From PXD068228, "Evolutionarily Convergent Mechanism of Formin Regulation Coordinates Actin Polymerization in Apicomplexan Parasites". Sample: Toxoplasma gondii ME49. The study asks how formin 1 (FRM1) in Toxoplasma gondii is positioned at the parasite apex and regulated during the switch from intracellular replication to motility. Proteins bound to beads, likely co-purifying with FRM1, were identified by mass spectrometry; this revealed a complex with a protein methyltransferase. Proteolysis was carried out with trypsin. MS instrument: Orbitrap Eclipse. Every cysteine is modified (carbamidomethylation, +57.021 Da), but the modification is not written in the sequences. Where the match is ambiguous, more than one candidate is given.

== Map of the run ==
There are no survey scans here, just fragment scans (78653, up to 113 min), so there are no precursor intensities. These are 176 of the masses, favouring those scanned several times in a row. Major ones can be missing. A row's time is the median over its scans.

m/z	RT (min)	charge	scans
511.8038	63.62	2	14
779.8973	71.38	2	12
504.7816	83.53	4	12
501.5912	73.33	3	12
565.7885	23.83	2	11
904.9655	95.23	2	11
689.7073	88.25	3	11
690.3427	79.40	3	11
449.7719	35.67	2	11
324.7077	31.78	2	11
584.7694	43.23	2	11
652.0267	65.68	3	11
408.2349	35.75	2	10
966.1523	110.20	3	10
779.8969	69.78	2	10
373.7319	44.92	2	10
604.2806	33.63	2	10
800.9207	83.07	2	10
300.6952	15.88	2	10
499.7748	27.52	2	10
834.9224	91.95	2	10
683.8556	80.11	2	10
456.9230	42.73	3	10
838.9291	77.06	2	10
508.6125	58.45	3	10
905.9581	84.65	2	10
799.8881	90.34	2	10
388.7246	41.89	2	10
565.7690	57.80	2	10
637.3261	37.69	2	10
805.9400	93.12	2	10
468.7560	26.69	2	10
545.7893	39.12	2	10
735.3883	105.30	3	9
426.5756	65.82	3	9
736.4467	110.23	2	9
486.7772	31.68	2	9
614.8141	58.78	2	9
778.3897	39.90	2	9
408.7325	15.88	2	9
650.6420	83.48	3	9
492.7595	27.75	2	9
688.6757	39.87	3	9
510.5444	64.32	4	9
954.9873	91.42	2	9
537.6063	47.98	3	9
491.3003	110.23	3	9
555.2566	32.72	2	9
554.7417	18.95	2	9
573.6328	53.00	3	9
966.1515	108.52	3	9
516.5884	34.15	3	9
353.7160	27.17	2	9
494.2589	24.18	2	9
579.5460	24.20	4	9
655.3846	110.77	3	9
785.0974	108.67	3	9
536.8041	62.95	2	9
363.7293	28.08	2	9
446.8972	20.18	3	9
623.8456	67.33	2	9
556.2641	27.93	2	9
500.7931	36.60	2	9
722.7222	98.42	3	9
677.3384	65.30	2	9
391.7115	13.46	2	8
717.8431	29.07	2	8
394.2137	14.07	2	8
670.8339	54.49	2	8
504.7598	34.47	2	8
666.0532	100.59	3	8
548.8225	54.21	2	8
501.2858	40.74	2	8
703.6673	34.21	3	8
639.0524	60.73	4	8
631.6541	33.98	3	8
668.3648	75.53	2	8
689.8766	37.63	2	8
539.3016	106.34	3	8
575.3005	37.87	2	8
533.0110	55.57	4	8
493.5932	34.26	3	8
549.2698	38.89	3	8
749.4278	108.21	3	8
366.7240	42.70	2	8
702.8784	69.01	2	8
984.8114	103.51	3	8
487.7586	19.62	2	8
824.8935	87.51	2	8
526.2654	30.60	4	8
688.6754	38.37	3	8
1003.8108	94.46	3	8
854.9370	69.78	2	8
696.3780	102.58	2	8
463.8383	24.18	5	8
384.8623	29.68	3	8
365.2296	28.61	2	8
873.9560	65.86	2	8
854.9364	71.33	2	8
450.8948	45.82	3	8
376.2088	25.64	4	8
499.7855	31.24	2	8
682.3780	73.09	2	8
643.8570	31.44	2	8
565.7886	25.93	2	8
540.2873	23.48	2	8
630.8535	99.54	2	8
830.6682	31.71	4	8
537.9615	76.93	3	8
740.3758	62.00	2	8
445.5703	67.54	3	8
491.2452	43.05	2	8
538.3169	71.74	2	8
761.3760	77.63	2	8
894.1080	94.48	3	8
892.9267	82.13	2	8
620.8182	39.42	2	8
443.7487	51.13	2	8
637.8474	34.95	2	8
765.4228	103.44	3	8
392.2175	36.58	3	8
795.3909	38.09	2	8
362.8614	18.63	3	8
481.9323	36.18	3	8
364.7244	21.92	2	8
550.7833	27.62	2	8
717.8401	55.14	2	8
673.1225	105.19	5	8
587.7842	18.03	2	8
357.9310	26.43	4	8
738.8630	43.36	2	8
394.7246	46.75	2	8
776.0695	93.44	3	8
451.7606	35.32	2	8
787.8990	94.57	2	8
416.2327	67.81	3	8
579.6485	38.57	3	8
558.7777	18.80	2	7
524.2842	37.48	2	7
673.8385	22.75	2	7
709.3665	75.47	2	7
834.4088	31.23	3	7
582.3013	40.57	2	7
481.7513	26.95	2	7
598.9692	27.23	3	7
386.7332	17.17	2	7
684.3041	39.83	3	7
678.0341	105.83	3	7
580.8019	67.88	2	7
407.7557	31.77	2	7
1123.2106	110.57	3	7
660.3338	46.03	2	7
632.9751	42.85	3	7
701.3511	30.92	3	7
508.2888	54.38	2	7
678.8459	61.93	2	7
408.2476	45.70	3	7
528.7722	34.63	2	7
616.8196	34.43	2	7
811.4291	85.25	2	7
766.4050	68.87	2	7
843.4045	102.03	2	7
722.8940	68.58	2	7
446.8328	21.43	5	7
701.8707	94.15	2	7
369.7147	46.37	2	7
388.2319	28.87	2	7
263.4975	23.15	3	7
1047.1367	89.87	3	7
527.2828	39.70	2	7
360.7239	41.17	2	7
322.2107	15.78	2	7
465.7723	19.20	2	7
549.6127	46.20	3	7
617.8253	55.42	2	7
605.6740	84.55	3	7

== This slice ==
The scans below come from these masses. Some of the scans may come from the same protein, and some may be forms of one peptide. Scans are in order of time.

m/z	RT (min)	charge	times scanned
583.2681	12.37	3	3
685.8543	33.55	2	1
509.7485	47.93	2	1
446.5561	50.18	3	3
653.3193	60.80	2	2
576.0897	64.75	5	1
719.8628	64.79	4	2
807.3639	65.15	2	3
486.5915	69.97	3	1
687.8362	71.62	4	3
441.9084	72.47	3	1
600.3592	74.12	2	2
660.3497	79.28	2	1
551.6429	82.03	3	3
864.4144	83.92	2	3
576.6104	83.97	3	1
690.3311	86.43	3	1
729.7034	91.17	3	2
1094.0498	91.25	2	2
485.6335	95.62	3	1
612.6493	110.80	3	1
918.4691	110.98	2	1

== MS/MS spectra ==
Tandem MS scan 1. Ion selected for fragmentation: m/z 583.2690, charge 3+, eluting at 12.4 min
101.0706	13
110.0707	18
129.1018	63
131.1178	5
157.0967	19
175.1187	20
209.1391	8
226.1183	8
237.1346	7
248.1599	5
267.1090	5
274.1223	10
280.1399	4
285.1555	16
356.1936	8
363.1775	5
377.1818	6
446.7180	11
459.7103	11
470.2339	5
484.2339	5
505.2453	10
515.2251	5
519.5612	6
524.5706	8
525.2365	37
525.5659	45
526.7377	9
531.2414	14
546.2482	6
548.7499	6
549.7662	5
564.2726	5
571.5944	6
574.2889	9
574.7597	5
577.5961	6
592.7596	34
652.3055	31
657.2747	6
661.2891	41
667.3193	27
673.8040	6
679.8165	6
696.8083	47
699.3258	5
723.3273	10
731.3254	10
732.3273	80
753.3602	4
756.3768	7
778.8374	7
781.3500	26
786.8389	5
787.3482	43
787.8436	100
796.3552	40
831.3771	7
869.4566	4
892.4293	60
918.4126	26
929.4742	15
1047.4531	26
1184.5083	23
Assignment: GVQAAHHEHEFQSDR [almost certain, 99%]
Source protein: Apical membrane antigen AMA1 (TGME49_255260, S8GKS3)
Interpreted peaks: {"787.8436": "y13-NH3^2", "732.3273": "y12^2", "129.1018": "a2", "696.8083": "y11^2", "787.3482": "b14^2", "661.2891": "y10^2", "796.3552": "y13^2", "592.7596": "y9^2", "652.3055": "y5", "1047.4531": "y8", "781.3500": "y6", "918.4126": "y7", "1184.5083": "y9", "175.1187": "y1", "157.0967": "b2", "110.0707": "immonium H", "285.1555": "b3", "531.2414": "y13^3", "101.0706": "immonium Q", "459.7103": "y7^2", "505.2453": "y4", "723.3273": "y12-H2O^2", "356.1936": "b4", "778.8374": "b14-NH3^2", "377.1818": "y3", "577.5961": "precursor-NH3^3", "548.7499": "b10^2", "484.2339": "b9^2", "267.1090": "HE internal", "515.2251": "y8-H2O^2", "280.1399": "AAH internal"}

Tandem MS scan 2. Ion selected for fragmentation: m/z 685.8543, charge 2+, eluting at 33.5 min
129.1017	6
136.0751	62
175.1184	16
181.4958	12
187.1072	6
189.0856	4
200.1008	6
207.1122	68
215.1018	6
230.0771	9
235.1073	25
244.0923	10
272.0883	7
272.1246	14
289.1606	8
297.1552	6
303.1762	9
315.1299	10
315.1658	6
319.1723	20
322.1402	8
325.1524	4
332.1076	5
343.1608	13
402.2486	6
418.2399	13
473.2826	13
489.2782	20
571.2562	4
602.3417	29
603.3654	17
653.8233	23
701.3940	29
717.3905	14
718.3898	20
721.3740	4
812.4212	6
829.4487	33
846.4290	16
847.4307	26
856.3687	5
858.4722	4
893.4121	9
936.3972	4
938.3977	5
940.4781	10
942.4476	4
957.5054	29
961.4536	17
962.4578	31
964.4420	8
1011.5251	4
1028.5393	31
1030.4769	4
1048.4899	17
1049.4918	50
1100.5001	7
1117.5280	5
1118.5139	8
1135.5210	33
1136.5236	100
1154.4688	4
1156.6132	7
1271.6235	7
Assignment: VDGAAQQVEAINR [almost certain, 99%]
Source protein: N-acetyltransferase B complex (NatB) non catalytic subunit (TGME49_203750, S8F914)
Interpreted peaks: {"829.4487": "y7", "1028.5393": "y9", "701.3940": "y6", "957.5054": "y8", "175.1184": "y1", "272.1246": "b3", "473.2826": "y4", "343.1608": "b4", "315.1299": "DGAA internal", "244.0923": "DGA internal", "940.4781": "y8-NH3", "289.1606": "y2", "1156.6132": "y11", "1271.6235": "y12", "215.1018": "b2", "402.2486": "y3", "187.1072": "a2", "315.1658": "a4", "812.4212": "y7-NH3", "200.1008": "GAA internal", "325.1524": "b4-H2O", "1011.5251": "y9-NH3"}
Likely co-fragmented peptide: AYSSDEDLAVGSR/2 at m/z 685.32, with b2 235.1073, y3 319.1723, b3 322.1402, y4 418.2399, y5 489.2782, y7 717.3905, y8 846.4290, y9 961.4536, y10 1048.4899, y11 1135.5210

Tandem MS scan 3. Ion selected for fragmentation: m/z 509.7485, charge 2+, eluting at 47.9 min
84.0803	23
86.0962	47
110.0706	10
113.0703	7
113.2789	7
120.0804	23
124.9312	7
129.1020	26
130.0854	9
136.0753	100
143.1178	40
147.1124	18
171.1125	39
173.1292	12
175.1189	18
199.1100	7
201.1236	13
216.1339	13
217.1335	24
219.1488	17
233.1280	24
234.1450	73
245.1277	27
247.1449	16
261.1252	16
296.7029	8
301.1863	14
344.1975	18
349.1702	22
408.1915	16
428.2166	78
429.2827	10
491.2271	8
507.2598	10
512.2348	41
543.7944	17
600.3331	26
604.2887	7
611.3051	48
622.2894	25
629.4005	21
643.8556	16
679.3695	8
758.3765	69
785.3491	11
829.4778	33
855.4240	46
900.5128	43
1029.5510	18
Assignment: YPFVYDSK [almost certain, 99%]
Source protein: Apical membrane antigen AMA1 (TGME49_255260, S8GKS3)
Interpreted peaks: {"136.0753": "immonium Y", "428.2166": "y7^2", "234.1450": "y2", "758.3765": "y6", "611.3051": "y5", "855.4240": "y7", "512.2348": "y4", "245.1277": "PF internal", "129.1020": "y1-H2O", "622.2894": "PFVYD internal", "233.1280": "a2", "217.1335": "PF-CO internal", "120.0804": "immonium F", "84.0803": "immonium K-NH3", "349.1702": "y3", "147.1124": "y1", "344.1975": "PFV internal", "219.1488": "FV-CO internal", "247.1449": "FV internal", "261.1252": "b2", "408.1915": "b3", "216.1339": "y2-H2O", "785.3491": "b6", "507.2598": "b4", "130.0854": "y1-NH3"}
Likely co-fragmented peptide: VAASLGEAAESLKGPK/3 at m/z 509.95, with b2 171.1125, y3 301.1863, y4 429.2827, y6 629.4005, y8 829.4778, y9 900.5128, y10 1029.5510

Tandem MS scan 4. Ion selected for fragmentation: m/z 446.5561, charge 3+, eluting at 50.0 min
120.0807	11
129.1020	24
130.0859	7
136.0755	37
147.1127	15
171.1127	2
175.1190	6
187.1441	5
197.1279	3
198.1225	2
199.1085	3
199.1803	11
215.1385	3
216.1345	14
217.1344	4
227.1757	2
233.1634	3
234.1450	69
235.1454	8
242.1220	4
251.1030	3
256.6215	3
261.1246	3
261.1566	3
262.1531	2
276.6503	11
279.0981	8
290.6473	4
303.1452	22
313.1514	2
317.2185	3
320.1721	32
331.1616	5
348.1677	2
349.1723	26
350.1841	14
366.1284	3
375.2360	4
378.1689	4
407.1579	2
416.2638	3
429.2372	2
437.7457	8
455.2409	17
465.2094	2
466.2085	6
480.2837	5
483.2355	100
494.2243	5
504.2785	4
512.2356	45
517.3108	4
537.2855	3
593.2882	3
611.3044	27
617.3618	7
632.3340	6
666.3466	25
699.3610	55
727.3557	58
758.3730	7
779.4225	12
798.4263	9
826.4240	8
Against scan 3, the neutral mass is about 319.16 Da heavier. The peaks in common include that scan's y1, y2, y3, y4, y5 and y6. Moved by the same mass: scan 3's b3 to 727.3557 (b5 here), b4 to 826.4240 (b6 here).
Assignment: YRYPFVYDSK [almost certain, 99%]
Source protein: Apical membrane antigen AMA1 (TGME49_255260, S8GKS3)
Interpreted peaks: {"483.2355": "b3", "234.1450": "y2", "727.3557": "b5", "699.3610": "a5", "512.2356": "y4", "136.0755": "immonium Y", "320.1721": "b2", "611.3044": "y5", "349.1723": "y3", "129.1020": "y1-H2O", "303.1452": "b2-NH3", "455.2409": "a3", "147.1127": "y1", "216.1345": "y2-H2O", "120.0807": "immonium F", "798.4263": "a6", "279.0981": "YD internal", "826.4240": "b6", "130.0859": "y1-NH3", "758.3730": "y6", "466.2085": "b3-NH3", "494.2243": "y4-H2O", "331.1616": "y3-H2O", "378.1689": "VYD internal", "290.6473": "b4^2", "242.1220": "b3^2", "256.6215": "y4^2", "251.1030": "YD-CO internal", "261.1246": "YP internal", "366.1284": "YDS internal", "593.2882": "y5-H2O"}

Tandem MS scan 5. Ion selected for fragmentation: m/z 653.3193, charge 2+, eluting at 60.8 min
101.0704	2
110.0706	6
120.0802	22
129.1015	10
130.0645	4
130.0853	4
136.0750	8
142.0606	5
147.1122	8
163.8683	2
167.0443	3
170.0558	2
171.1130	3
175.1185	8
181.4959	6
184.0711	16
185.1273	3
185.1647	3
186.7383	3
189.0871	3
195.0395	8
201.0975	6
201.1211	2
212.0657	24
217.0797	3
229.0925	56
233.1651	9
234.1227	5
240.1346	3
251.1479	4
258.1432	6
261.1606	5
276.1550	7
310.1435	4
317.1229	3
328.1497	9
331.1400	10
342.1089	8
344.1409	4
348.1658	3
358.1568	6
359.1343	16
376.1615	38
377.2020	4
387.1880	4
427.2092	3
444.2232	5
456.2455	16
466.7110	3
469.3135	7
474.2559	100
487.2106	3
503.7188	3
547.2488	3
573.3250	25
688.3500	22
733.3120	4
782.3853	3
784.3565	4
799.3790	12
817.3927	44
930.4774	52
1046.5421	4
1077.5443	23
Assignment: NNFLEDVPTEK [almost certain, 99%]
Source protein: Apical membrane antigen AMA1 (TGME49_255260, S8GKS3)
Interpreted peaks: {"474.2559": "y4", "229.0925": "b2", "930.4774": "y8", "817.3927": "y7", "376.1615": "b3", "573.3250": "y5", "212.0657": "b2-NH3", "1077.5443": "y9", "688.3500": "y6", "120.0802": "immonium F", "359.1343": "b3-NH3", "456.2455": "y4-H2O", "799.3790": "y7-H2O", "129.1015": "y1-H2O", "233.1651": "FL-CO internal", "328.1497": "PTE internal", "147.1122": "y1", "276.1550": "y2", "258.1432": "y2-H2O", "201.0975": "a2", "261.1606": "FL internal", "733.3120": "b6", "377.2020": "y3", "130.0853": "y1-NH3", "348.1658": "a3"}

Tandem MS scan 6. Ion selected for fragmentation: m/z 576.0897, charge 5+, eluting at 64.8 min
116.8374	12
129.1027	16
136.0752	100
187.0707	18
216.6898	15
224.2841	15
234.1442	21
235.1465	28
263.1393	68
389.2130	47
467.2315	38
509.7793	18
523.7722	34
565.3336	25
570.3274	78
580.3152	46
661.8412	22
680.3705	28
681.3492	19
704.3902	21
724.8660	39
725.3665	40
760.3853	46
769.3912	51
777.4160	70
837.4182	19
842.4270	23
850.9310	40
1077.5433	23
Assignment: KSVTENHHLIYGSAYVGENPDAFISK [about even, 45%] / KSVTENHHLIYGSAYVGENPDAFLSK [about even, 45%]
Source protein: Apical membrane antigen AMA1 (TGME49_255260, S8GKS3)
Interpreted peaks, taking the likeliest candidate: {"136.0752": "immonium Y", "777.4160": "y7", "263.1393": "YV internal", "769.3912": "b14^2", "389.2130": "y7^2", "580.3152": "b10^2", "760.3853": "y7-NH3", "850.9310": "b15^2", "725.3665": "b13-NH3^2", "724.8660": "b13-H2O^2", "467.2315": "b8^2", "523.7722": "b9^2", "235.1465": "YV-CO internal", "680.3705": "y6", "565.3336": "y5", "661.8412": "b11^2", "234.1442": "y2", "681.3492": "b12-H2O^2", "187.0707": "GE internal", "129.1027": "y1-H2O"}

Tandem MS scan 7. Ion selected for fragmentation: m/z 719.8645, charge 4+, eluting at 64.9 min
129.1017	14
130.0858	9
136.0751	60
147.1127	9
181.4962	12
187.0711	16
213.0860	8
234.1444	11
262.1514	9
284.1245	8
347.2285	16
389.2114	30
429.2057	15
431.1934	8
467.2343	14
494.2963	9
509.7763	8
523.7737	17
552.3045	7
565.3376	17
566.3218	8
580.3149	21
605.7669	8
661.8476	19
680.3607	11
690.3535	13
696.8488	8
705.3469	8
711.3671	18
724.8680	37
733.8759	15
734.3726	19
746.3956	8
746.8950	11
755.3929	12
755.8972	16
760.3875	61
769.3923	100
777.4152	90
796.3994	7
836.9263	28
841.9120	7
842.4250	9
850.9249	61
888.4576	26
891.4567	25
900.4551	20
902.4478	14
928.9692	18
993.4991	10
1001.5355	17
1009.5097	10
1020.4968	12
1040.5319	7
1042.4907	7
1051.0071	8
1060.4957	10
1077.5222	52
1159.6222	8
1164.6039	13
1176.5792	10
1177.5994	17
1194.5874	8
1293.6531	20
Assignment: KSVTENHHLIYGSAYVGENPDAFISK [about even, 50%] / KSVTENHHLIYGSAYVGENPDAFLSK [about even, 50%]
Source protein: Apical membrane antigen AMA1 (TGME49_255260, S8GKS3)
Interpreted peaks, taking the likeliest candidate: {"769.3923": "b14^2", "777.4152": "y7", "760.3875": "y7-NH3", "850.9249": "b15^2", "136.0751": "immonium Y", "1077.5222": "y10", "724.8680": "b13-H2O^2", "389.2114": "y7^2", "891.4567": "y8", "580.3149": "b10^2", "900.4551": "b16^2", "734.3726": "b13^2+i", "661.8476": "b11^2", "928.9692": "b17^2", "565.3376": "y5", "523.7737": "b9^2", "347.2285": "y3", "187.0711": "GE internal", "733.8759": "b13^2", "467.2343": "b8^2", "129.1017": "y1-H2O", "690.3535": "b12^2", "1020.4968": "y9", "680.3607": "y6", "234.1444": "y2", "1176.5792": "y11", "993.4991": "b18^2", "1060.4957": "y10-NH3", "494.2963": "y4", "147.1127": "y1", "130.0858": "y1-NH3", "1159.6222": "b10", "284.1245": "PDA internal", "431.1934": "PDAF internal", "696.8488": "y13-H2O^2", "213.0860": "PD internal", "841.9120": "b15-H2O^2", "796.3994": "b7"}

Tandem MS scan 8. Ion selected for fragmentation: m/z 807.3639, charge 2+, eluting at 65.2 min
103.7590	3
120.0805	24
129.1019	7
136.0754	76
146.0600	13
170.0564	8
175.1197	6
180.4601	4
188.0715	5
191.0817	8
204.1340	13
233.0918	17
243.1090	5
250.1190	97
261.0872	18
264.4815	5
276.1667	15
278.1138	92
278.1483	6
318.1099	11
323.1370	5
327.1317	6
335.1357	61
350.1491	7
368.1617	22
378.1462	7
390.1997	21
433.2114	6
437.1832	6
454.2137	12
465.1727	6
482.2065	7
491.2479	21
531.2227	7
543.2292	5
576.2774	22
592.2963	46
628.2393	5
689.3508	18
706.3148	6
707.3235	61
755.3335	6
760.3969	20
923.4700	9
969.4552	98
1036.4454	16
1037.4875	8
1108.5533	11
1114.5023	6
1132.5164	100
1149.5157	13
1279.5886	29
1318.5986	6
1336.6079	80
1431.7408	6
Assignment: NYGFYYVDTTGEGK [almost certain, 99%]
Source protein: Apical membrane antigen AMA1 (TGME49_255260, S8GKS3)
Interpreted peaks: {"1132.5164": "y10", "969.4552": "y9", "250.1190": "a2", "278.1138": "b2", "1336.6079": "y12", "136.0754": "immonium Y", "335.1357": "b3", "707.3235": "y7", "592.2963": "y6", "1279.5886": "y11", "120.0805": "immonium F", "368.1617": "YGF internal", "390.1997": "y4", "491.2479": "y5", "261.0872": "b2-NH3", "204.1340": "y2", "318.1099": "b3-NH3", "531.2227": "YGFY internal", "482.2065": "b4", "129.1019": "y1-H2O", "1318.5986": "y12-H2O", "1114.5023": "y10-H2O", "628.2393": "b5-NH3"}
Likely co-fragmented peptide: EDHPQVSDQLYANYAIGQDTR/3 at m/z 807.37, with y1 175.1197, y2 276.1667, y5 576.2774, b6 706.3148, y7 760.3969, b10 1149.5157

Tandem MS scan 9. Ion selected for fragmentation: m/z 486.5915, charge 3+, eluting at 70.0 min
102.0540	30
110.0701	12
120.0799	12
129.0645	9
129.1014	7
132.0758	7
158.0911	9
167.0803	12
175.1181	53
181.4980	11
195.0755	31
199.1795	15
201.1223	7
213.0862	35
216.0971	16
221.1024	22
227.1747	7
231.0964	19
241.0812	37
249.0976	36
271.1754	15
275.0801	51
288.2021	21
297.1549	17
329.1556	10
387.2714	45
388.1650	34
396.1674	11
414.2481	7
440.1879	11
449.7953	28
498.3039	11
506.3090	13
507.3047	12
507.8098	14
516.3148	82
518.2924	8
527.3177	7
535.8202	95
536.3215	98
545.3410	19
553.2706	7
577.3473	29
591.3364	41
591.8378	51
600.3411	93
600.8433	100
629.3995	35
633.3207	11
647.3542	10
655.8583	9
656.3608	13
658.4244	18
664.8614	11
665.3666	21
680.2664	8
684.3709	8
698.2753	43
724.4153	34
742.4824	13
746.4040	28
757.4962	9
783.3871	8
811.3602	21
Assignment: EEEGDRLLEVLR [almost certain, 99%]
Source protein: 3-hydroxyisobutyryl-CoA hydrolase (TGME49_224090, S8GER1)
Interpreted peaks: {"600.8433": "y10^2+i", "536.3215": "y9^2+i", "535.8202": "y9^2", "600.3411": "y10^2", "516.3148": "y4", "175.1181": "y1", "591.8378": "y10-H2O^2+i", "387.2714": "y3", "698.2753": "b6-H2O", "591.3364": "y10-H2O^2", "241.0812": "b2-H2O", "629.3995": "y5", "102.0540": "a1", "449.7953": "y7^2", "811.3602": "b7-H2O", "288.2021": "y2", "231.0964": "a2", "199.1795": "LL-CO internal", "271.1754": "y2-NH3", "507.8098": "y8^2+i", "656.3608": "y11-H2O^2+i", "742.4824": "y6", "507.3047": "y8^2", "664.8614": "y11^2", "498.3039": "y4-H2O", "633.3207": "b11-H2O^2", "329.1556": "GDR internal", "158.0911": "y1-NH3", "655.8583": "y11-H2O^2", "227.1747": "LL internal"}

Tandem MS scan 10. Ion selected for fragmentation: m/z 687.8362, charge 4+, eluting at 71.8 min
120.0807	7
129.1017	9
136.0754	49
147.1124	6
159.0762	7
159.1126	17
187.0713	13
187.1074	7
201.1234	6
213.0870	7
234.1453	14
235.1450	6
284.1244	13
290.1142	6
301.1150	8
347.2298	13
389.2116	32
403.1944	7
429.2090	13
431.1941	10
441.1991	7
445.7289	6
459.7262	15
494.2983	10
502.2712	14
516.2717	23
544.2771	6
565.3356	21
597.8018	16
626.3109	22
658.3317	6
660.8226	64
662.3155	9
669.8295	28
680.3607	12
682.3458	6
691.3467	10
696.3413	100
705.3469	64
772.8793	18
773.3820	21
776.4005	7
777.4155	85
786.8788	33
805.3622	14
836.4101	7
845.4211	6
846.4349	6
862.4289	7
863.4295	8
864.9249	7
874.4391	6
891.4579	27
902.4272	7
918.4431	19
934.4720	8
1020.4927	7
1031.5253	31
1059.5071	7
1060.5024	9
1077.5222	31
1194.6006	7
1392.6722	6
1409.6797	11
Assignment: SVTENHHLIYGSAYVGENPDAFISK [about even, 50%] / SVTENHHLIYGSAYVGENPDAFLSK [about even, 50%]
Source protein: Apical membrane antigen AMA1 (TGME49_255260, S8GKS3)
Interpreted peaks, taking the likeliest candidate: {"696.3413": "b13-H2O^2", "777.4155": "y7", "660.8226": "b12-H2O^2", "705.3469": "b13^2", "136.0754": "immonium Y", "786.8788": "b14^2", "389.2116": "y7^2", "1077.5222": "y10", "1031.5253": "b9", "669.8295": "b12^2", "891.4579": "y8", "516.2717": "b9^2", "626.3109": "b11^2", "565.3356": "y5", "918.4431": "b8", "159.1126": "a2", "597.8018": "b10^2", "459.7262": "b8^2", "805.3622": "b7", "234.1453": "y2", "284.1244": "PDA internal", "347.2298": "y3", "187.0713": "GE internal", "680.3607": "y6", "1409.6797": "b13", "431.1941": "PDAF internal", "494.2983": "y4", "129.1017": "y1-H2O", "1060.5024": "y10-NH3", "301.1150": "GEN internal", "1059.5071": "y10-H2O", "836.4101": "b15^2", "120.0807": "immonium F", "1194.6006": "b10", "864.9249": "b16^2", "213.0870": "PD internal", "1020.4927": "y9", "187.1074": "b2", "159.0762": "SA internal", "874.4391": "y8-NH3", "201.1234": "VT internal", "1392.6722": "b13-NH3", "544.2771": "PDAFI internal", "147.1124": "y1"}

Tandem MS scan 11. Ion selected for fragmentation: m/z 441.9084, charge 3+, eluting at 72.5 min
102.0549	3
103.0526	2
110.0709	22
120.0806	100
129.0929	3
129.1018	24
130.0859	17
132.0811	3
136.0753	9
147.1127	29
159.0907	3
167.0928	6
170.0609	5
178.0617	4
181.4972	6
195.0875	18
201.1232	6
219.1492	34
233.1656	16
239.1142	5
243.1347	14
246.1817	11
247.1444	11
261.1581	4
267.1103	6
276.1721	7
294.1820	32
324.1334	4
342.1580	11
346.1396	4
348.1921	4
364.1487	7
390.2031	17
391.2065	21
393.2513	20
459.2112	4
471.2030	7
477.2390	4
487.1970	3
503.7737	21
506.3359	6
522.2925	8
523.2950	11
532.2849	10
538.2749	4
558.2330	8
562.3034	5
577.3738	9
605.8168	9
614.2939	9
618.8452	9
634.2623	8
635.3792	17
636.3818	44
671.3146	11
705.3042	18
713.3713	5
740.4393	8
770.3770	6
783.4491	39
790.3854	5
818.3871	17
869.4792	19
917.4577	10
Assignment: LFGHEYALVFK [almost certain, 99%]
Source protein: 3-hydroxyisobutyryl-CoA hydrolase (TGME49_224090, S8GER1)
Interpreted peaks: {"120.0806": "immonium F", "219.1492": "VF-CO internal", "294.1820": "y2", "147.1127": "y1", "129.1018": "y1-H2O", "110.0709": "immonium H", "503.7737": "y8^2", "393.2513": "y3", "869.4792": "y7", "195.0875": "GH internal", "818.3871": "b7", "130.0859": "y1-NH3", "233.1656": "a2", "247.1444": "VF internal", "342.1580": "FGH internal", "532.2849": "y9^2", "577.3738": "y5", "136.0753": "immonium Y", "605.8168": "y10^2", "740.4393": "y6", "276.1721": "y2-H2O", "364.1487": "EYA internal", "471.2030": "FGHE internal", "167.0928": "GH-CO internal", "506.3359": "y4", "267.1103": "HE internal", "239.1142": "HE-CO internal", "348.1921": "YAL internal", "477.2390": "EYAL internal", "261.1581": "b2", "346.1396": "EYA-H2O internal", "324.1334": "GHE internal", "487.1970": "GHEY internal", "102.0549": "immonium E"}

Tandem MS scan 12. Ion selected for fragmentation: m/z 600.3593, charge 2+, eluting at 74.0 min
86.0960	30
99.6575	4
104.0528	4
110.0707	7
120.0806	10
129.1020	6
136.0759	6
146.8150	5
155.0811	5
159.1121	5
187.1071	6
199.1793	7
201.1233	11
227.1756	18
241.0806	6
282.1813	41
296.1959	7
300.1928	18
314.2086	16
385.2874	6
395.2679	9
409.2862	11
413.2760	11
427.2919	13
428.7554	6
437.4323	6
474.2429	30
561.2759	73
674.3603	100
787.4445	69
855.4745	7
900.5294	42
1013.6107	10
Assignment: VSLLLLSGQGGR [almost certain, 99%]
Source protein: 3-hydroxyisobutyryl-CoA hydrolase (TGME49_224090, S8GER1)
Interpreted peaks: {"674.3603": "y7", "561.2759": "y6", "787.4445": "y8", "900.5294": "y9", "282.1813": "b3-H2O", "474.2429": "y5", "86.0960": "immonium L/I", "227.1756": "LL internal", "300.1928": "b3", "314.2086": "SLL internal", "427.2919": "SLLL internal", "413.2760": "b4", "201.1233": "SL internal", "1013.6107": "y10", "395.2679": "b4-H2O", "296.1959": "SLL-H2O internal", "199.1793": "LL-CO internal", "187.1071": "b2", "159.1121": "a2"}

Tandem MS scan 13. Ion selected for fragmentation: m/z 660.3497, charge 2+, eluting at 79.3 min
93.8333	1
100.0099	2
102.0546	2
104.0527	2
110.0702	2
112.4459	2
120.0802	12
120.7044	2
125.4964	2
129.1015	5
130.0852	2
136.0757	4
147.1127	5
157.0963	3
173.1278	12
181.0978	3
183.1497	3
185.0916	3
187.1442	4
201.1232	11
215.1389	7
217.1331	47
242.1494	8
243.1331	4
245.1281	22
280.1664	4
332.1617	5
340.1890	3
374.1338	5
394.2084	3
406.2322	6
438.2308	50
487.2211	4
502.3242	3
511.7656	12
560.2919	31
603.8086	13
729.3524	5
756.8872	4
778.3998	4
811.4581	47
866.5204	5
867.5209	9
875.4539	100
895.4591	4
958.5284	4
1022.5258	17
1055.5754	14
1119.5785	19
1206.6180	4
Assignment: ISPFPM(ox)ELLEK [almost certain, 99%]
Source protein: Apical membrane antigen AMA1 (TGME49_255260, S8GKS3)
Interpreted peaks: {"875.4539": "y7", "438.2308": "y7^2", "217.1331": "PF-CO internal", "811.4581": "y7-CH4SO", "560.2919": "y9^2", "245.1281": "PF internal", "1119.5785": "y9", "1022.5258": "y8", "1055.5754": "y9-CH4SO", "603.8086": "y10^2", "120.0802": "immonium F", "173.1278": "a2", "511.7656": "y8^2", "201.1232": "b2", "215.1389": "EL-CO internal", "406.2322": "y7-CH4SO^2", "332.1617": "SPF internal", "147.1127": "y1", "129.1015": "y1-H2O", "729.3524": "PM(ox)ELLE internal", "778.3998": "y6", "243.1331": "EL internal", "958.5284": "y8-CH4SO", "280.1664": "b3-H2O", "1206.6180": "y10", "487.2211": "PM(ox)EL internal", "157.0963": "SP-CO internal", "185.0916": "SP internal", "502.3242": "y4", "130.0852": "y1-NH3", "104.0527": "immonium M", "102.0546": "immonium E"}

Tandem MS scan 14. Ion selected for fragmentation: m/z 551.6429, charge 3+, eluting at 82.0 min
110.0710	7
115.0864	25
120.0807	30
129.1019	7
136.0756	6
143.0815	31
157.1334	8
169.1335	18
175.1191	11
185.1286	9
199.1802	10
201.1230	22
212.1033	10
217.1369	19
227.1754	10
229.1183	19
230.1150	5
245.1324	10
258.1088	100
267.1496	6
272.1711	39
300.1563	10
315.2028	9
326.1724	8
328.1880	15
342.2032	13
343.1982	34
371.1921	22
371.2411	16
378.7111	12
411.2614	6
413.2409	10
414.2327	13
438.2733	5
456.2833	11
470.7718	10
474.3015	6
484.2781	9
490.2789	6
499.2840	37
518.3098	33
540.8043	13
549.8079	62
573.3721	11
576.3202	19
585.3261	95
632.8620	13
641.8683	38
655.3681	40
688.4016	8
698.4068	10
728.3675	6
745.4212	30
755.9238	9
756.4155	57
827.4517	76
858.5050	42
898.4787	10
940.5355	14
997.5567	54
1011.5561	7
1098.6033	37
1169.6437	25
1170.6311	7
Assignment: AADLLATGLATHFVPR [almost certain, 99%]
Source protein: 3-hydroxyisobutyryl-CoA hydrolase (TGME49_224090, S8GER1)
Interpreted peaks: {"258.1088": "b3", "585.3261": "y11^2", "827.4517": "y7", "549.8079": "y10^2", "756.4155": "y6", "997.5567": "y9", "655.3681": "y5", "272.1711": "y2", "641.8683": "y12^2", "499.2840": "y9^2", "1098.6033": "y10", "343.1982": "a4", "518.3098": "y4", "143.0815": "b2", "120.0807": "immonium F", "1169.6437": "y11", "115.0864": "a2", "371.1921": "b4", "201.1230": "DL-CO internal", "576.3202": "y11-H2O^2", "229.1183": "DL internal", "371.2411": "y3", "328.1880": "y5^2", "940.5355": "y8", "414.2327": "y7^2", "540.8043": "y10-H2O^2", "342.2032": "DLL internal", "632.8620": "y12-H2O^2", "378.7111": "y6^2", "175.1191": "y1", "456.2833": "a5", "698.4068": "y13^2", "227.1754": "LL internal", "413.2409": "ADLL internal", "300.1563": "ADL internal", "470.7718": "y8^2", "199.1802": "LL-CO internal", "185.1286": "LA internal", "755.9238": "y14^2", "484.2781": "b5", "157.1334": "LA-CO internal", "110.0710": "immonium H", "490.2789": "y9-H2O^2", "230.1150": "a3"}

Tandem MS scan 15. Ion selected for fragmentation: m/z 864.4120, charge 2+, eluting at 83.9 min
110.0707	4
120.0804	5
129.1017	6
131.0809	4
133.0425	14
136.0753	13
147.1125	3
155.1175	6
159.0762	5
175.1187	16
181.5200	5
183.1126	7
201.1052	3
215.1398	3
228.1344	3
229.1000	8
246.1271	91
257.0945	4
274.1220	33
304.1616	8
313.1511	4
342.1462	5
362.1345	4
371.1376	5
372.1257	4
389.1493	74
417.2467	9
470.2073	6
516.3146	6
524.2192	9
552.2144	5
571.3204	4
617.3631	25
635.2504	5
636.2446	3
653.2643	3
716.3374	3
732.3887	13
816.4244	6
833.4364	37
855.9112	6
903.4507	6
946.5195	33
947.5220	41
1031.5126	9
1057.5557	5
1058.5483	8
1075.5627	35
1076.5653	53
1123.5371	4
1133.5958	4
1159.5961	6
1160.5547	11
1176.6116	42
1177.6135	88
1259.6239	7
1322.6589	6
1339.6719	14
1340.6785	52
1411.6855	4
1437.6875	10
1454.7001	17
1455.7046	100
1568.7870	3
Assignment: CLDYTELTDTVIER [almost certain, 99%]
Source protein: Apical membrane antigen AMA1 (TGME49_255260, S8GKS3)
Interpreted peaks: {"246.1271": "a2", "389.1493": "b3", "1176.6116": "y10", "833.4364": "y7", "1075.5627": "y9", "274.1220": "b2", "946.5195": "y8", "617.3631": "y5", "1454.7001": "y12", "175.1187": "y1", "133.0425": "a1", "1339.6719": "y11", "732.3887": "y6", "136.0753": "immonium Y", "524.2192": "a4", "417.2467": "y3", "304.1616": "y2", "1322.6589": "y11-NH3", "516.3146": "y4", "552.2144": "b4", "1057.5557": "y9-H2O", "371.1376": "b3-H2O", "635.2504": "b5-H2O", "653.2643": "b5", "215.1398": "LT internal"}

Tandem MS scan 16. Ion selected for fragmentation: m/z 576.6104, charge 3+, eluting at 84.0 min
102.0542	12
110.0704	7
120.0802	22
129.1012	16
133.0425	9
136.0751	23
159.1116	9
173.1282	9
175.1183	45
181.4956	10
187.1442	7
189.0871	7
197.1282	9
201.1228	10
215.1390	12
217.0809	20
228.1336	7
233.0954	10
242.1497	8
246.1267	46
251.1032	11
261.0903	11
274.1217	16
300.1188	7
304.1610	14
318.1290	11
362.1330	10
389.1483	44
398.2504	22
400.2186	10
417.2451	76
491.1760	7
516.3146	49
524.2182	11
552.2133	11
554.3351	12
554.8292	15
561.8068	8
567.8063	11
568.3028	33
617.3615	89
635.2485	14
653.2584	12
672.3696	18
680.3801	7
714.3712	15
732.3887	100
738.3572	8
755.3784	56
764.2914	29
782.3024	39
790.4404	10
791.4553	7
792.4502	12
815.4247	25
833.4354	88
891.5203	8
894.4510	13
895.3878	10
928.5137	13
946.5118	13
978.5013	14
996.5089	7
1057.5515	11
Same neutral mass as scan 15, in a different charge state and at about the same time. The peaks in common include that scan's y1, y2, y3, y4, y5, y6, y7 and y8.
Assignment: CLDYTELTDTVIER [almost certain, 99%]
Source protein: Apical membrane antigen AMA1 (TGME49_255260, S8GKS3)
Interpreted peaks: {"732.3887": "y6", "617.3615": "y5", "833.4354": "y7", "417.2451": "y3", "516.3146": "y4", "246.1267": "a2", "175.1183": "y1", "389.1483": "b3", "782.3024": "b6", "764.2914": "b6-H2O", "815.4247": "y7-H2O", "136.0751": "immonium Y", "217.0809": "TD internal", "274.1217": "b2", "714.3712": "y6-H2O", "635.2485": "b5-H2O", "304.1610": "y2", "946.5118": "y8", "928.5137": "y8-H2O", "215.1390": "LT internal", "653.2584": "b5", "102.0542": "immonium E", "318.1290": "TDT internal", "1057.5515": "y9-H2O", "552.2133": "b4", "524.2182": "a4", "895.3878": "b7", "201.1228": "TV internal", "400.2186": "y3-NH3", "197.1282": "LT-H2O internal", "133.0425": "a1", "173.1282": "TV-CO internal", "189.0871": "TD-CO internal", "300.1188": "TDT-H2O internal", "187.1442": "LT-CO internal"}

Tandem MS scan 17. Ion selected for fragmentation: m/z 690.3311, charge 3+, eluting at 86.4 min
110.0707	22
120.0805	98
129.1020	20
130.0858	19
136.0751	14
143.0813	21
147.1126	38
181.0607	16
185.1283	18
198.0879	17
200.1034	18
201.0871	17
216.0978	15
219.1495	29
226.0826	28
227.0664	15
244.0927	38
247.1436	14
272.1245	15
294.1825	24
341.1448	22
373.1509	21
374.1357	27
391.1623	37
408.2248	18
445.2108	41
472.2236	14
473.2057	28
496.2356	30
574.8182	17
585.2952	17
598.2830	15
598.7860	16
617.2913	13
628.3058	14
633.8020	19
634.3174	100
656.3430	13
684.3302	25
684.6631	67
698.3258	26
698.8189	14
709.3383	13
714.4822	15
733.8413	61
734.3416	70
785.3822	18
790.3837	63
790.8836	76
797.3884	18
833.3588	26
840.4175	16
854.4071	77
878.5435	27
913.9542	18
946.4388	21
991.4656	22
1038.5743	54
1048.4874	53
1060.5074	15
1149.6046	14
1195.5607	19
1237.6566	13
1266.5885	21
Assignment: QDFVLAEAFGHGYPENFK [almost certain, 99%]
Source protein: 3-hydroxyisobutyryl-CoA hydrolase (TGME49_224090, S8GER1)
Interpreted peaks: {"634.3174": "y5", "120.0805": "immonium F", "854.4071": "y7", "790.8836": "y14^2+i", "734.3416": "y13^2+i", "684.6631": "precursor-NH3^3", "790.3837": "y14^2", "733.8413": "y13^2", "1048.4874": "y9", "147.1126": "y1", "244.0927": "b2", "391.1623": "b3", "496.2356": "y8^2", "219.1495": "FV-CO internal", "473.2057": "b4-NH3", "226.0826": "b2-H2O", "374.1357": "b3-NH3", "698.3258": "y12^2", "684.3302": "precursor-H2O^3", "294.1825": "y2", "991.4656": "y8", "110.0707": "immonium H", "341.1448": "PEN internal", "1266.5885": "y11", "373.1509": "b3-H2O", "129.1020": "y1-H2O", "633.8020": "y11^2", "1195.5607": "y10", "130.0858": "y1-NH3", "408.2248": "y3", "185.1283": "LA internal", "785.3822": "b7-H2O", "797.3884": "y6", "201.0871": "AE internal", "598.7860": "y10^2+i", "1060.5074": "b10-H2O", "227.0664": "b2-NH3", "598.2830": "y10^2", "216.0978": "a2", "272.1245": "AEA internal", "472.2236": "b4-H2O", "247.1436": "FV internal", "136.0751": "immonium Y", "617.2913": "y5-NH3", "709.3383": "b13-H2O^2", "656.3430": "b6-H2O"}

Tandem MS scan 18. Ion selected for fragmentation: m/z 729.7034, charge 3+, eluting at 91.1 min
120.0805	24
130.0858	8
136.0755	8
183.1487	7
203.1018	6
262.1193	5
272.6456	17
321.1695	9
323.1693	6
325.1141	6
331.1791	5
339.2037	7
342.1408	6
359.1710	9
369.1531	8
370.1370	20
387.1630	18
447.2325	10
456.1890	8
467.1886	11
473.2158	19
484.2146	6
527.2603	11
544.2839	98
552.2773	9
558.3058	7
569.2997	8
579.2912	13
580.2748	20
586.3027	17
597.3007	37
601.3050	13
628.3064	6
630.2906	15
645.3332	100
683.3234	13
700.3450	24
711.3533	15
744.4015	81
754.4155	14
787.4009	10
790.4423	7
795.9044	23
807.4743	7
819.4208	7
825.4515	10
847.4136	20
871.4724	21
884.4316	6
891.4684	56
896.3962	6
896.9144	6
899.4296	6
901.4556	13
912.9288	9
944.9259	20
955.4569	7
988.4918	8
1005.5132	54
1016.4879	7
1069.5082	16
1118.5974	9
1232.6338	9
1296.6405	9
Assignment: QSGNPLPGGFNLNFVTPSGQR [almost certain, 99%]
Source protein: Apical membrane antigen AMA1 (TGME49_255260, S8GKS3)
Interpreted peaks: {"645.3332": "y6", "544.2839": "y5", "744.4015": "y7", "891.4684": "y8", "1005.5132": "y9", "597.3007": "b6", "120.0805": "immonium F", "795.9044": "y15^2", "370.1370": "b4-NH3", "580.2748": "b6-NH3", "473.2158": "PGGFN internal", "387.1630": "b4", "586.3027": "PGGFNL internal", "272.6456": "y5^2", "1069.5082": "b11", "579.2912": "b6-H2O", "527.2603": "y5-NH3", "467.1886": "b5-NH3", "447.2325": "y4", "787.4009": "y15-NH3^2", "1296.6405": "b13", "1118.5974": "y10", "359.1710": "a4", "1232.6338": "y11", "369.1531": "b4-H2O", "988.4918": "y9-NH3", "955.4569": "b10", "484.2146": "b5", "628.3064": "y6-NH3", "323.1693": "y6^2", "262.1193": "FN internal"}

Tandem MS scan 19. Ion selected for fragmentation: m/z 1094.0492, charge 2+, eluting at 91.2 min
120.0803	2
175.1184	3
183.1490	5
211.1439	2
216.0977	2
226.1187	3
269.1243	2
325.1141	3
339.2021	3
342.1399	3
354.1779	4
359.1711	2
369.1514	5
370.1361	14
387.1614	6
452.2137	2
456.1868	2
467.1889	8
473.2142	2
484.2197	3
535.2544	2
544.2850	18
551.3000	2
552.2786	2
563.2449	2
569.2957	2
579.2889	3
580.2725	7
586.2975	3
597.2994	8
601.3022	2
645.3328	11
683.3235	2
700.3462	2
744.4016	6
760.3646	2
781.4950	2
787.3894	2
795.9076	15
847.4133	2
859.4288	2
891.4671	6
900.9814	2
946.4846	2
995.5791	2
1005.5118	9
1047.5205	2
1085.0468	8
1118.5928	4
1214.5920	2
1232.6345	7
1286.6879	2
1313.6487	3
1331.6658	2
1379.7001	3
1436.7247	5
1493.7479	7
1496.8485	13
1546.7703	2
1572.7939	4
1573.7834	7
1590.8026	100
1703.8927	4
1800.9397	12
The same neutral mass as scan 18, at another charge and at about the same time. Recurring here: scan 18's y5, y6, y7, y8, y9, y10, y11 and y15^2.
Assignment: QSGNPLPGGFNLNFVTPSGQR [almost certain, 99%]
Source protein: Apical membrane antigen AMA1 (TGME49_255260, S8GKS3)
Interpreted peaks: {"1590.8026": "y15", "544.2850": "y5", "795.9076": "y15^2", "370.1361": "b4-NH3", "1800.9397": "y17", "645.3328": "y6", "1005.5118": "y9", "467.1889": "b5-NH3", "1085.0468": "precursor-H2O^2", "597.2994": "b6", "1232.6345": "y11", "1493.7479": "y14", "1573.7834": "y15-NH3", "580.2725": "b6-NH3", "891.4671": "y8", "744.4016": "y7", "387.1614": "b4", "1436.7247": "y13", "183.1490": "PL-CO internal", "369.1514": "b4-H2O", "1703.8927": "y16", "1118.5928": "y10", "1572.7939": "y15-H2O", "586.2975": "PGGFNL internal", "1379.7001": "y12", "579.2889": "b6-H2O", "175.1184": "y1", "484.2197": "b5", "900.9814": "y17^2", "211.1439": "PL internal", "120.0803": "immonium F", "473.2142": "PGGFN internal", "216.0977": "b2", "359.1711": "PGGF internal", "269.1243": "GNP internal", "787.3894": "y15-NH3^2"}

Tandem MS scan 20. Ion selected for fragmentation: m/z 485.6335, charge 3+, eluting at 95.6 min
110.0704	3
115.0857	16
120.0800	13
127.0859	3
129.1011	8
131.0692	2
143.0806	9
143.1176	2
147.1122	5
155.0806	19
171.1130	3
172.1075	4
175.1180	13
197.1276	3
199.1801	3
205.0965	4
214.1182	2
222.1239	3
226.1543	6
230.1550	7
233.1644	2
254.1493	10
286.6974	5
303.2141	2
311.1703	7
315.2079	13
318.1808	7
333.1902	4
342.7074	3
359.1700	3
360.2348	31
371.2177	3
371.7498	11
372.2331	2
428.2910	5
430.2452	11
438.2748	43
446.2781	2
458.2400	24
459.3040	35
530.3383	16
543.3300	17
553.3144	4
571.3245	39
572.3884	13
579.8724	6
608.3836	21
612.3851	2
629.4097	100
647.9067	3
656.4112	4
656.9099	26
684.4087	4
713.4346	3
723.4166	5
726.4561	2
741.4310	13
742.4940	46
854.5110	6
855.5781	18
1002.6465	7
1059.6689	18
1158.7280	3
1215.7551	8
Assignment: AAPGVGFLLGLVGKR [almost certain, 99%]
Source protein: 3-hydroxyisobutyryl-CoA hydrolase (TGME49_224090, S8GER1)
Interpreted peaks: {"629.4097": "y6", "742.4940": "y7", "438.2748": "y13^3", "571.3245": "PGVGFL internal", "459.3040": "y4", "360.2348": "y3", "656.9099": "y13^2", "458.2400": "PGVGF internal", "608.3836": "y12^2", "155.0806": "PG internal", "1059.6689": "y10", "855.5781": "y8", "115.0857": "a2", "530.3383": "y10^2", "175.1180": "y1", "120.0800": "immonium F", "572.3884": "y5", "315.2079": "y6^2", "371.7498": "y7^2", "254.1493": "PGV internal", "143.0806": "b2", "1215.7551": "y12", "311.1703": "PGVG internal", "1002.6465": "y9", "318.1808": "GFL internal", "230.1550": "y4^2", "579.8724": "y11^2", "286.6974": "y5^2", "428.2910": "y8^2", "172.1075": "y3-NH3^2", "205.0965": "GF internal", "1158.7280": "y11", "171.1130": "LG internal", "127.0859": "PG-CO internal", "222.1239": "b3-H2O", "143.1176": "LG-CO internal", "214.1182": "GVG internal", "612.3851": "y6-NH3", "303.2141": "y2"}

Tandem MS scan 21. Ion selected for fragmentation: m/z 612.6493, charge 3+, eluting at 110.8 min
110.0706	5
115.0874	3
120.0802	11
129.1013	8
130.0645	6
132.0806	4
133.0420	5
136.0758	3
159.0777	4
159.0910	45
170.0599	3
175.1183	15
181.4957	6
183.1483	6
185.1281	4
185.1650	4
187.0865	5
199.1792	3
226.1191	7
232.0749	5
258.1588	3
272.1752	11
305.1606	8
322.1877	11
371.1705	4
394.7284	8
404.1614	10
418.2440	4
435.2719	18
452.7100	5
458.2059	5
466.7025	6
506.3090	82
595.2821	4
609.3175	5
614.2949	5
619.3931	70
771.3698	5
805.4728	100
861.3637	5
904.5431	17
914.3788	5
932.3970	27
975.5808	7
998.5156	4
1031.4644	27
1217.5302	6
Assignment: DKCPLSCAVWLALFR [almost certain, 99%]
Source protein: 3-hydroxyisobutyryl-CoA hydrolase (TGME49_224090, S8GER1)
Interpreted peaks: {"805.4728": "y6", "506.3090": "y4", "619.3931": "y5", "159.0910": "immonium W", "1031.4644": "b9", "932.3970": "b8", "435.2719": "y3", "904.5431": "y7", "175.1183": "y1", "120.0802": "immonium F", "322.1877": "y2", "404.1614": "b3", "305.1606": "y2-NH3", "394.7284": "y6-NH3^2", "226.1191": "b2-H2O", "975.5808": "y8", "466.7025": "b8^2", "614.2949": "b5", "458.2059": "CPLS internal", "232.0749": "CA internal", "133.0420": "immonium C(cam)", "914.3788": "b8-H2O", "861.3637": "b7", "418.2440": "y3-NH3", "185.1281": "LA internal"}

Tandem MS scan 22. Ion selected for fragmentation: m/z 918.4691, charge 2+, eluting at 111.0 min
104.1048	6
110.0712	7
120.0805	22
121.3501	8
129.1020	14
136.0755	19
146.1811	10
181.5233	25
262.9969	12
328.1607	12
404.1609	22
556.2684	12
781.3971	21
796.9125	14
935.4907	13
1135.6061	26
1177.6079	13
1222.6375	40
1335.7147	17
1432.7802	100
Assignment: DKCPLSCAVWLALFR [highly likely, 90%]
Source protein: 3-hydroxyisobutyryl-CoA hydrolase (TGME49_224090, S8GER1)
Interpreted peaks: {"1432.7802": "y12", "1222.6375": "y10", "1135.6061": "y9", "404.1609": "b3", "120.0805": "immonium F", "1335.7147": "y11", "796.9125": "y13^2"}

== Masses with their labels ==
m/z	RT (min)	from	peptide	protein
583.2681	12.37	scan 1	GVQAAHHEHEFQSDR	Apical membrane antigen AMA1 (S8GKS3)
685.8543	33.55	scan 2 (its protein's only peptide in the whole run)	VDGAAQQVEAINR	N-acetyltransferase B complex (NatB) non catalytic subunit (S8F914) (rests on one peptide)
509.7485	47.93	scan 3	YPFVYDSK	Apical membrane antigen AMA1 (S8GKS3)
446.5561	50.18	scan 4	YRYPFVYDSK	Apical membrane antigen AMA1 (S8GKS3)
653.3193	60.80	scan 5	NNFLEDVPTEK	Apical membrane antigen AMA1 (S8GKS3)
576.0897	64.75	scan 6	KSVTENHHLIYGSAYVGENPDAFISK (I or L uncertain)	Apical membrane antigen AMA1 (S8GKS3)
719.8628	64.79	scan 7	KSVTENHHLIYGSAYVGENPDAFISK (I or L uncertain)	Apical membrane antigen AMA1 (S8GKS3)
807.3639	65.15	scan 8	NYGFYYVDTTGEGK	Apical membrane antigen AMA1 (S8GKS3)
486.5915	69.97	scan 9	EEEGDRLLEVLR	3-hydroxyisobutyryl-CoA hydrolase (S8GER1)
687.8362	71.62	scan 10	SVTENHHLIYGSAYVGENPDAFISK (I or L uncertain)	Apical membrane antigen AMA1 (S8GKS3)
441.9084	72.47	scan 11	LFGHEYALVFK	3-hydroxyisobutyryl-CoA hydrolase (S8GER1)
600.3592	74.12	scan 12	VSLLLLSGQGGR	3-hydroxyisobutyryl-CoA hydrolase (S8GER1)
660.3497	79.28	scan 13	ISPFPM(ox)ELLEK	Apical membrane antigen AMA1 (S8GKS3)
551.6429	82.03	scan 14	AADLLATGLATHFVPR	3-hydroxyisobutyryl-CoA hydrolase (S8GER1)
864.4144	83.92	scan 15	CLDYTELTDTVIER	Apical membrane antigen AMA1 (S8GKS3)
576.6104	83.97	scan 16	CLDYTELTDTVIER	Apical membrane antigen AMA1 (S8GKS3)
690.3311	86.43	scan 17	QDFVLAEAFGHGYPENFK	3-hydroxyisobutyryl-CoA hydrolase (S8GER1)
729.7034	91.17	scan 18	QSGNPLPGGFNLNFVTPSGQR	Apical membrane antigen AMA1 (S8GKS3)
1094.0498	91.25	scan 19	QSGNPLPGGFNLNFVTPSGQR	Apical membrane antigen AMA1 (S8GKS3)
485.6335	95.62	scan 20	AAPGVGFLLGLVGKR	3-hydroxyisobutyryl-CoA hydrolase (S8GER1)
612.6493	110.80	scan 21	DKCPLSCAVWLALFR	3-hydroxyisobutyryl-CoA hydrolase (S8GER1)
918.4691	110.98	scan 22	DKCPLSCAVWLALFR	3-hydroxyisobutyryl-CoA hydrolase (S8GER1)

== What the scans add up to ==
- Scans 1, 3, 4, 5, 6, 7, 8, 10, 13, 15, 16, 18 and 19: 10 peptides of Apical membrane antigen AMA1 (TGME49_255260, S8GKS3). These scans cover residues 136-146, 150-181, 213-222, 260-285, 304-317, 370-383 and 515-529 of its 569 residues.
- Scans 9, 11, 12, 14, 17, 20, 21 and 22: 7 peptides of 3-hydroxyisobutyryl-CoA hydrolase (TGME49_224090, S8GER1). These scans cover residues 194-205, 227-237, 299-313, 316-331, 444-458 and 480-509 of its 556 residues.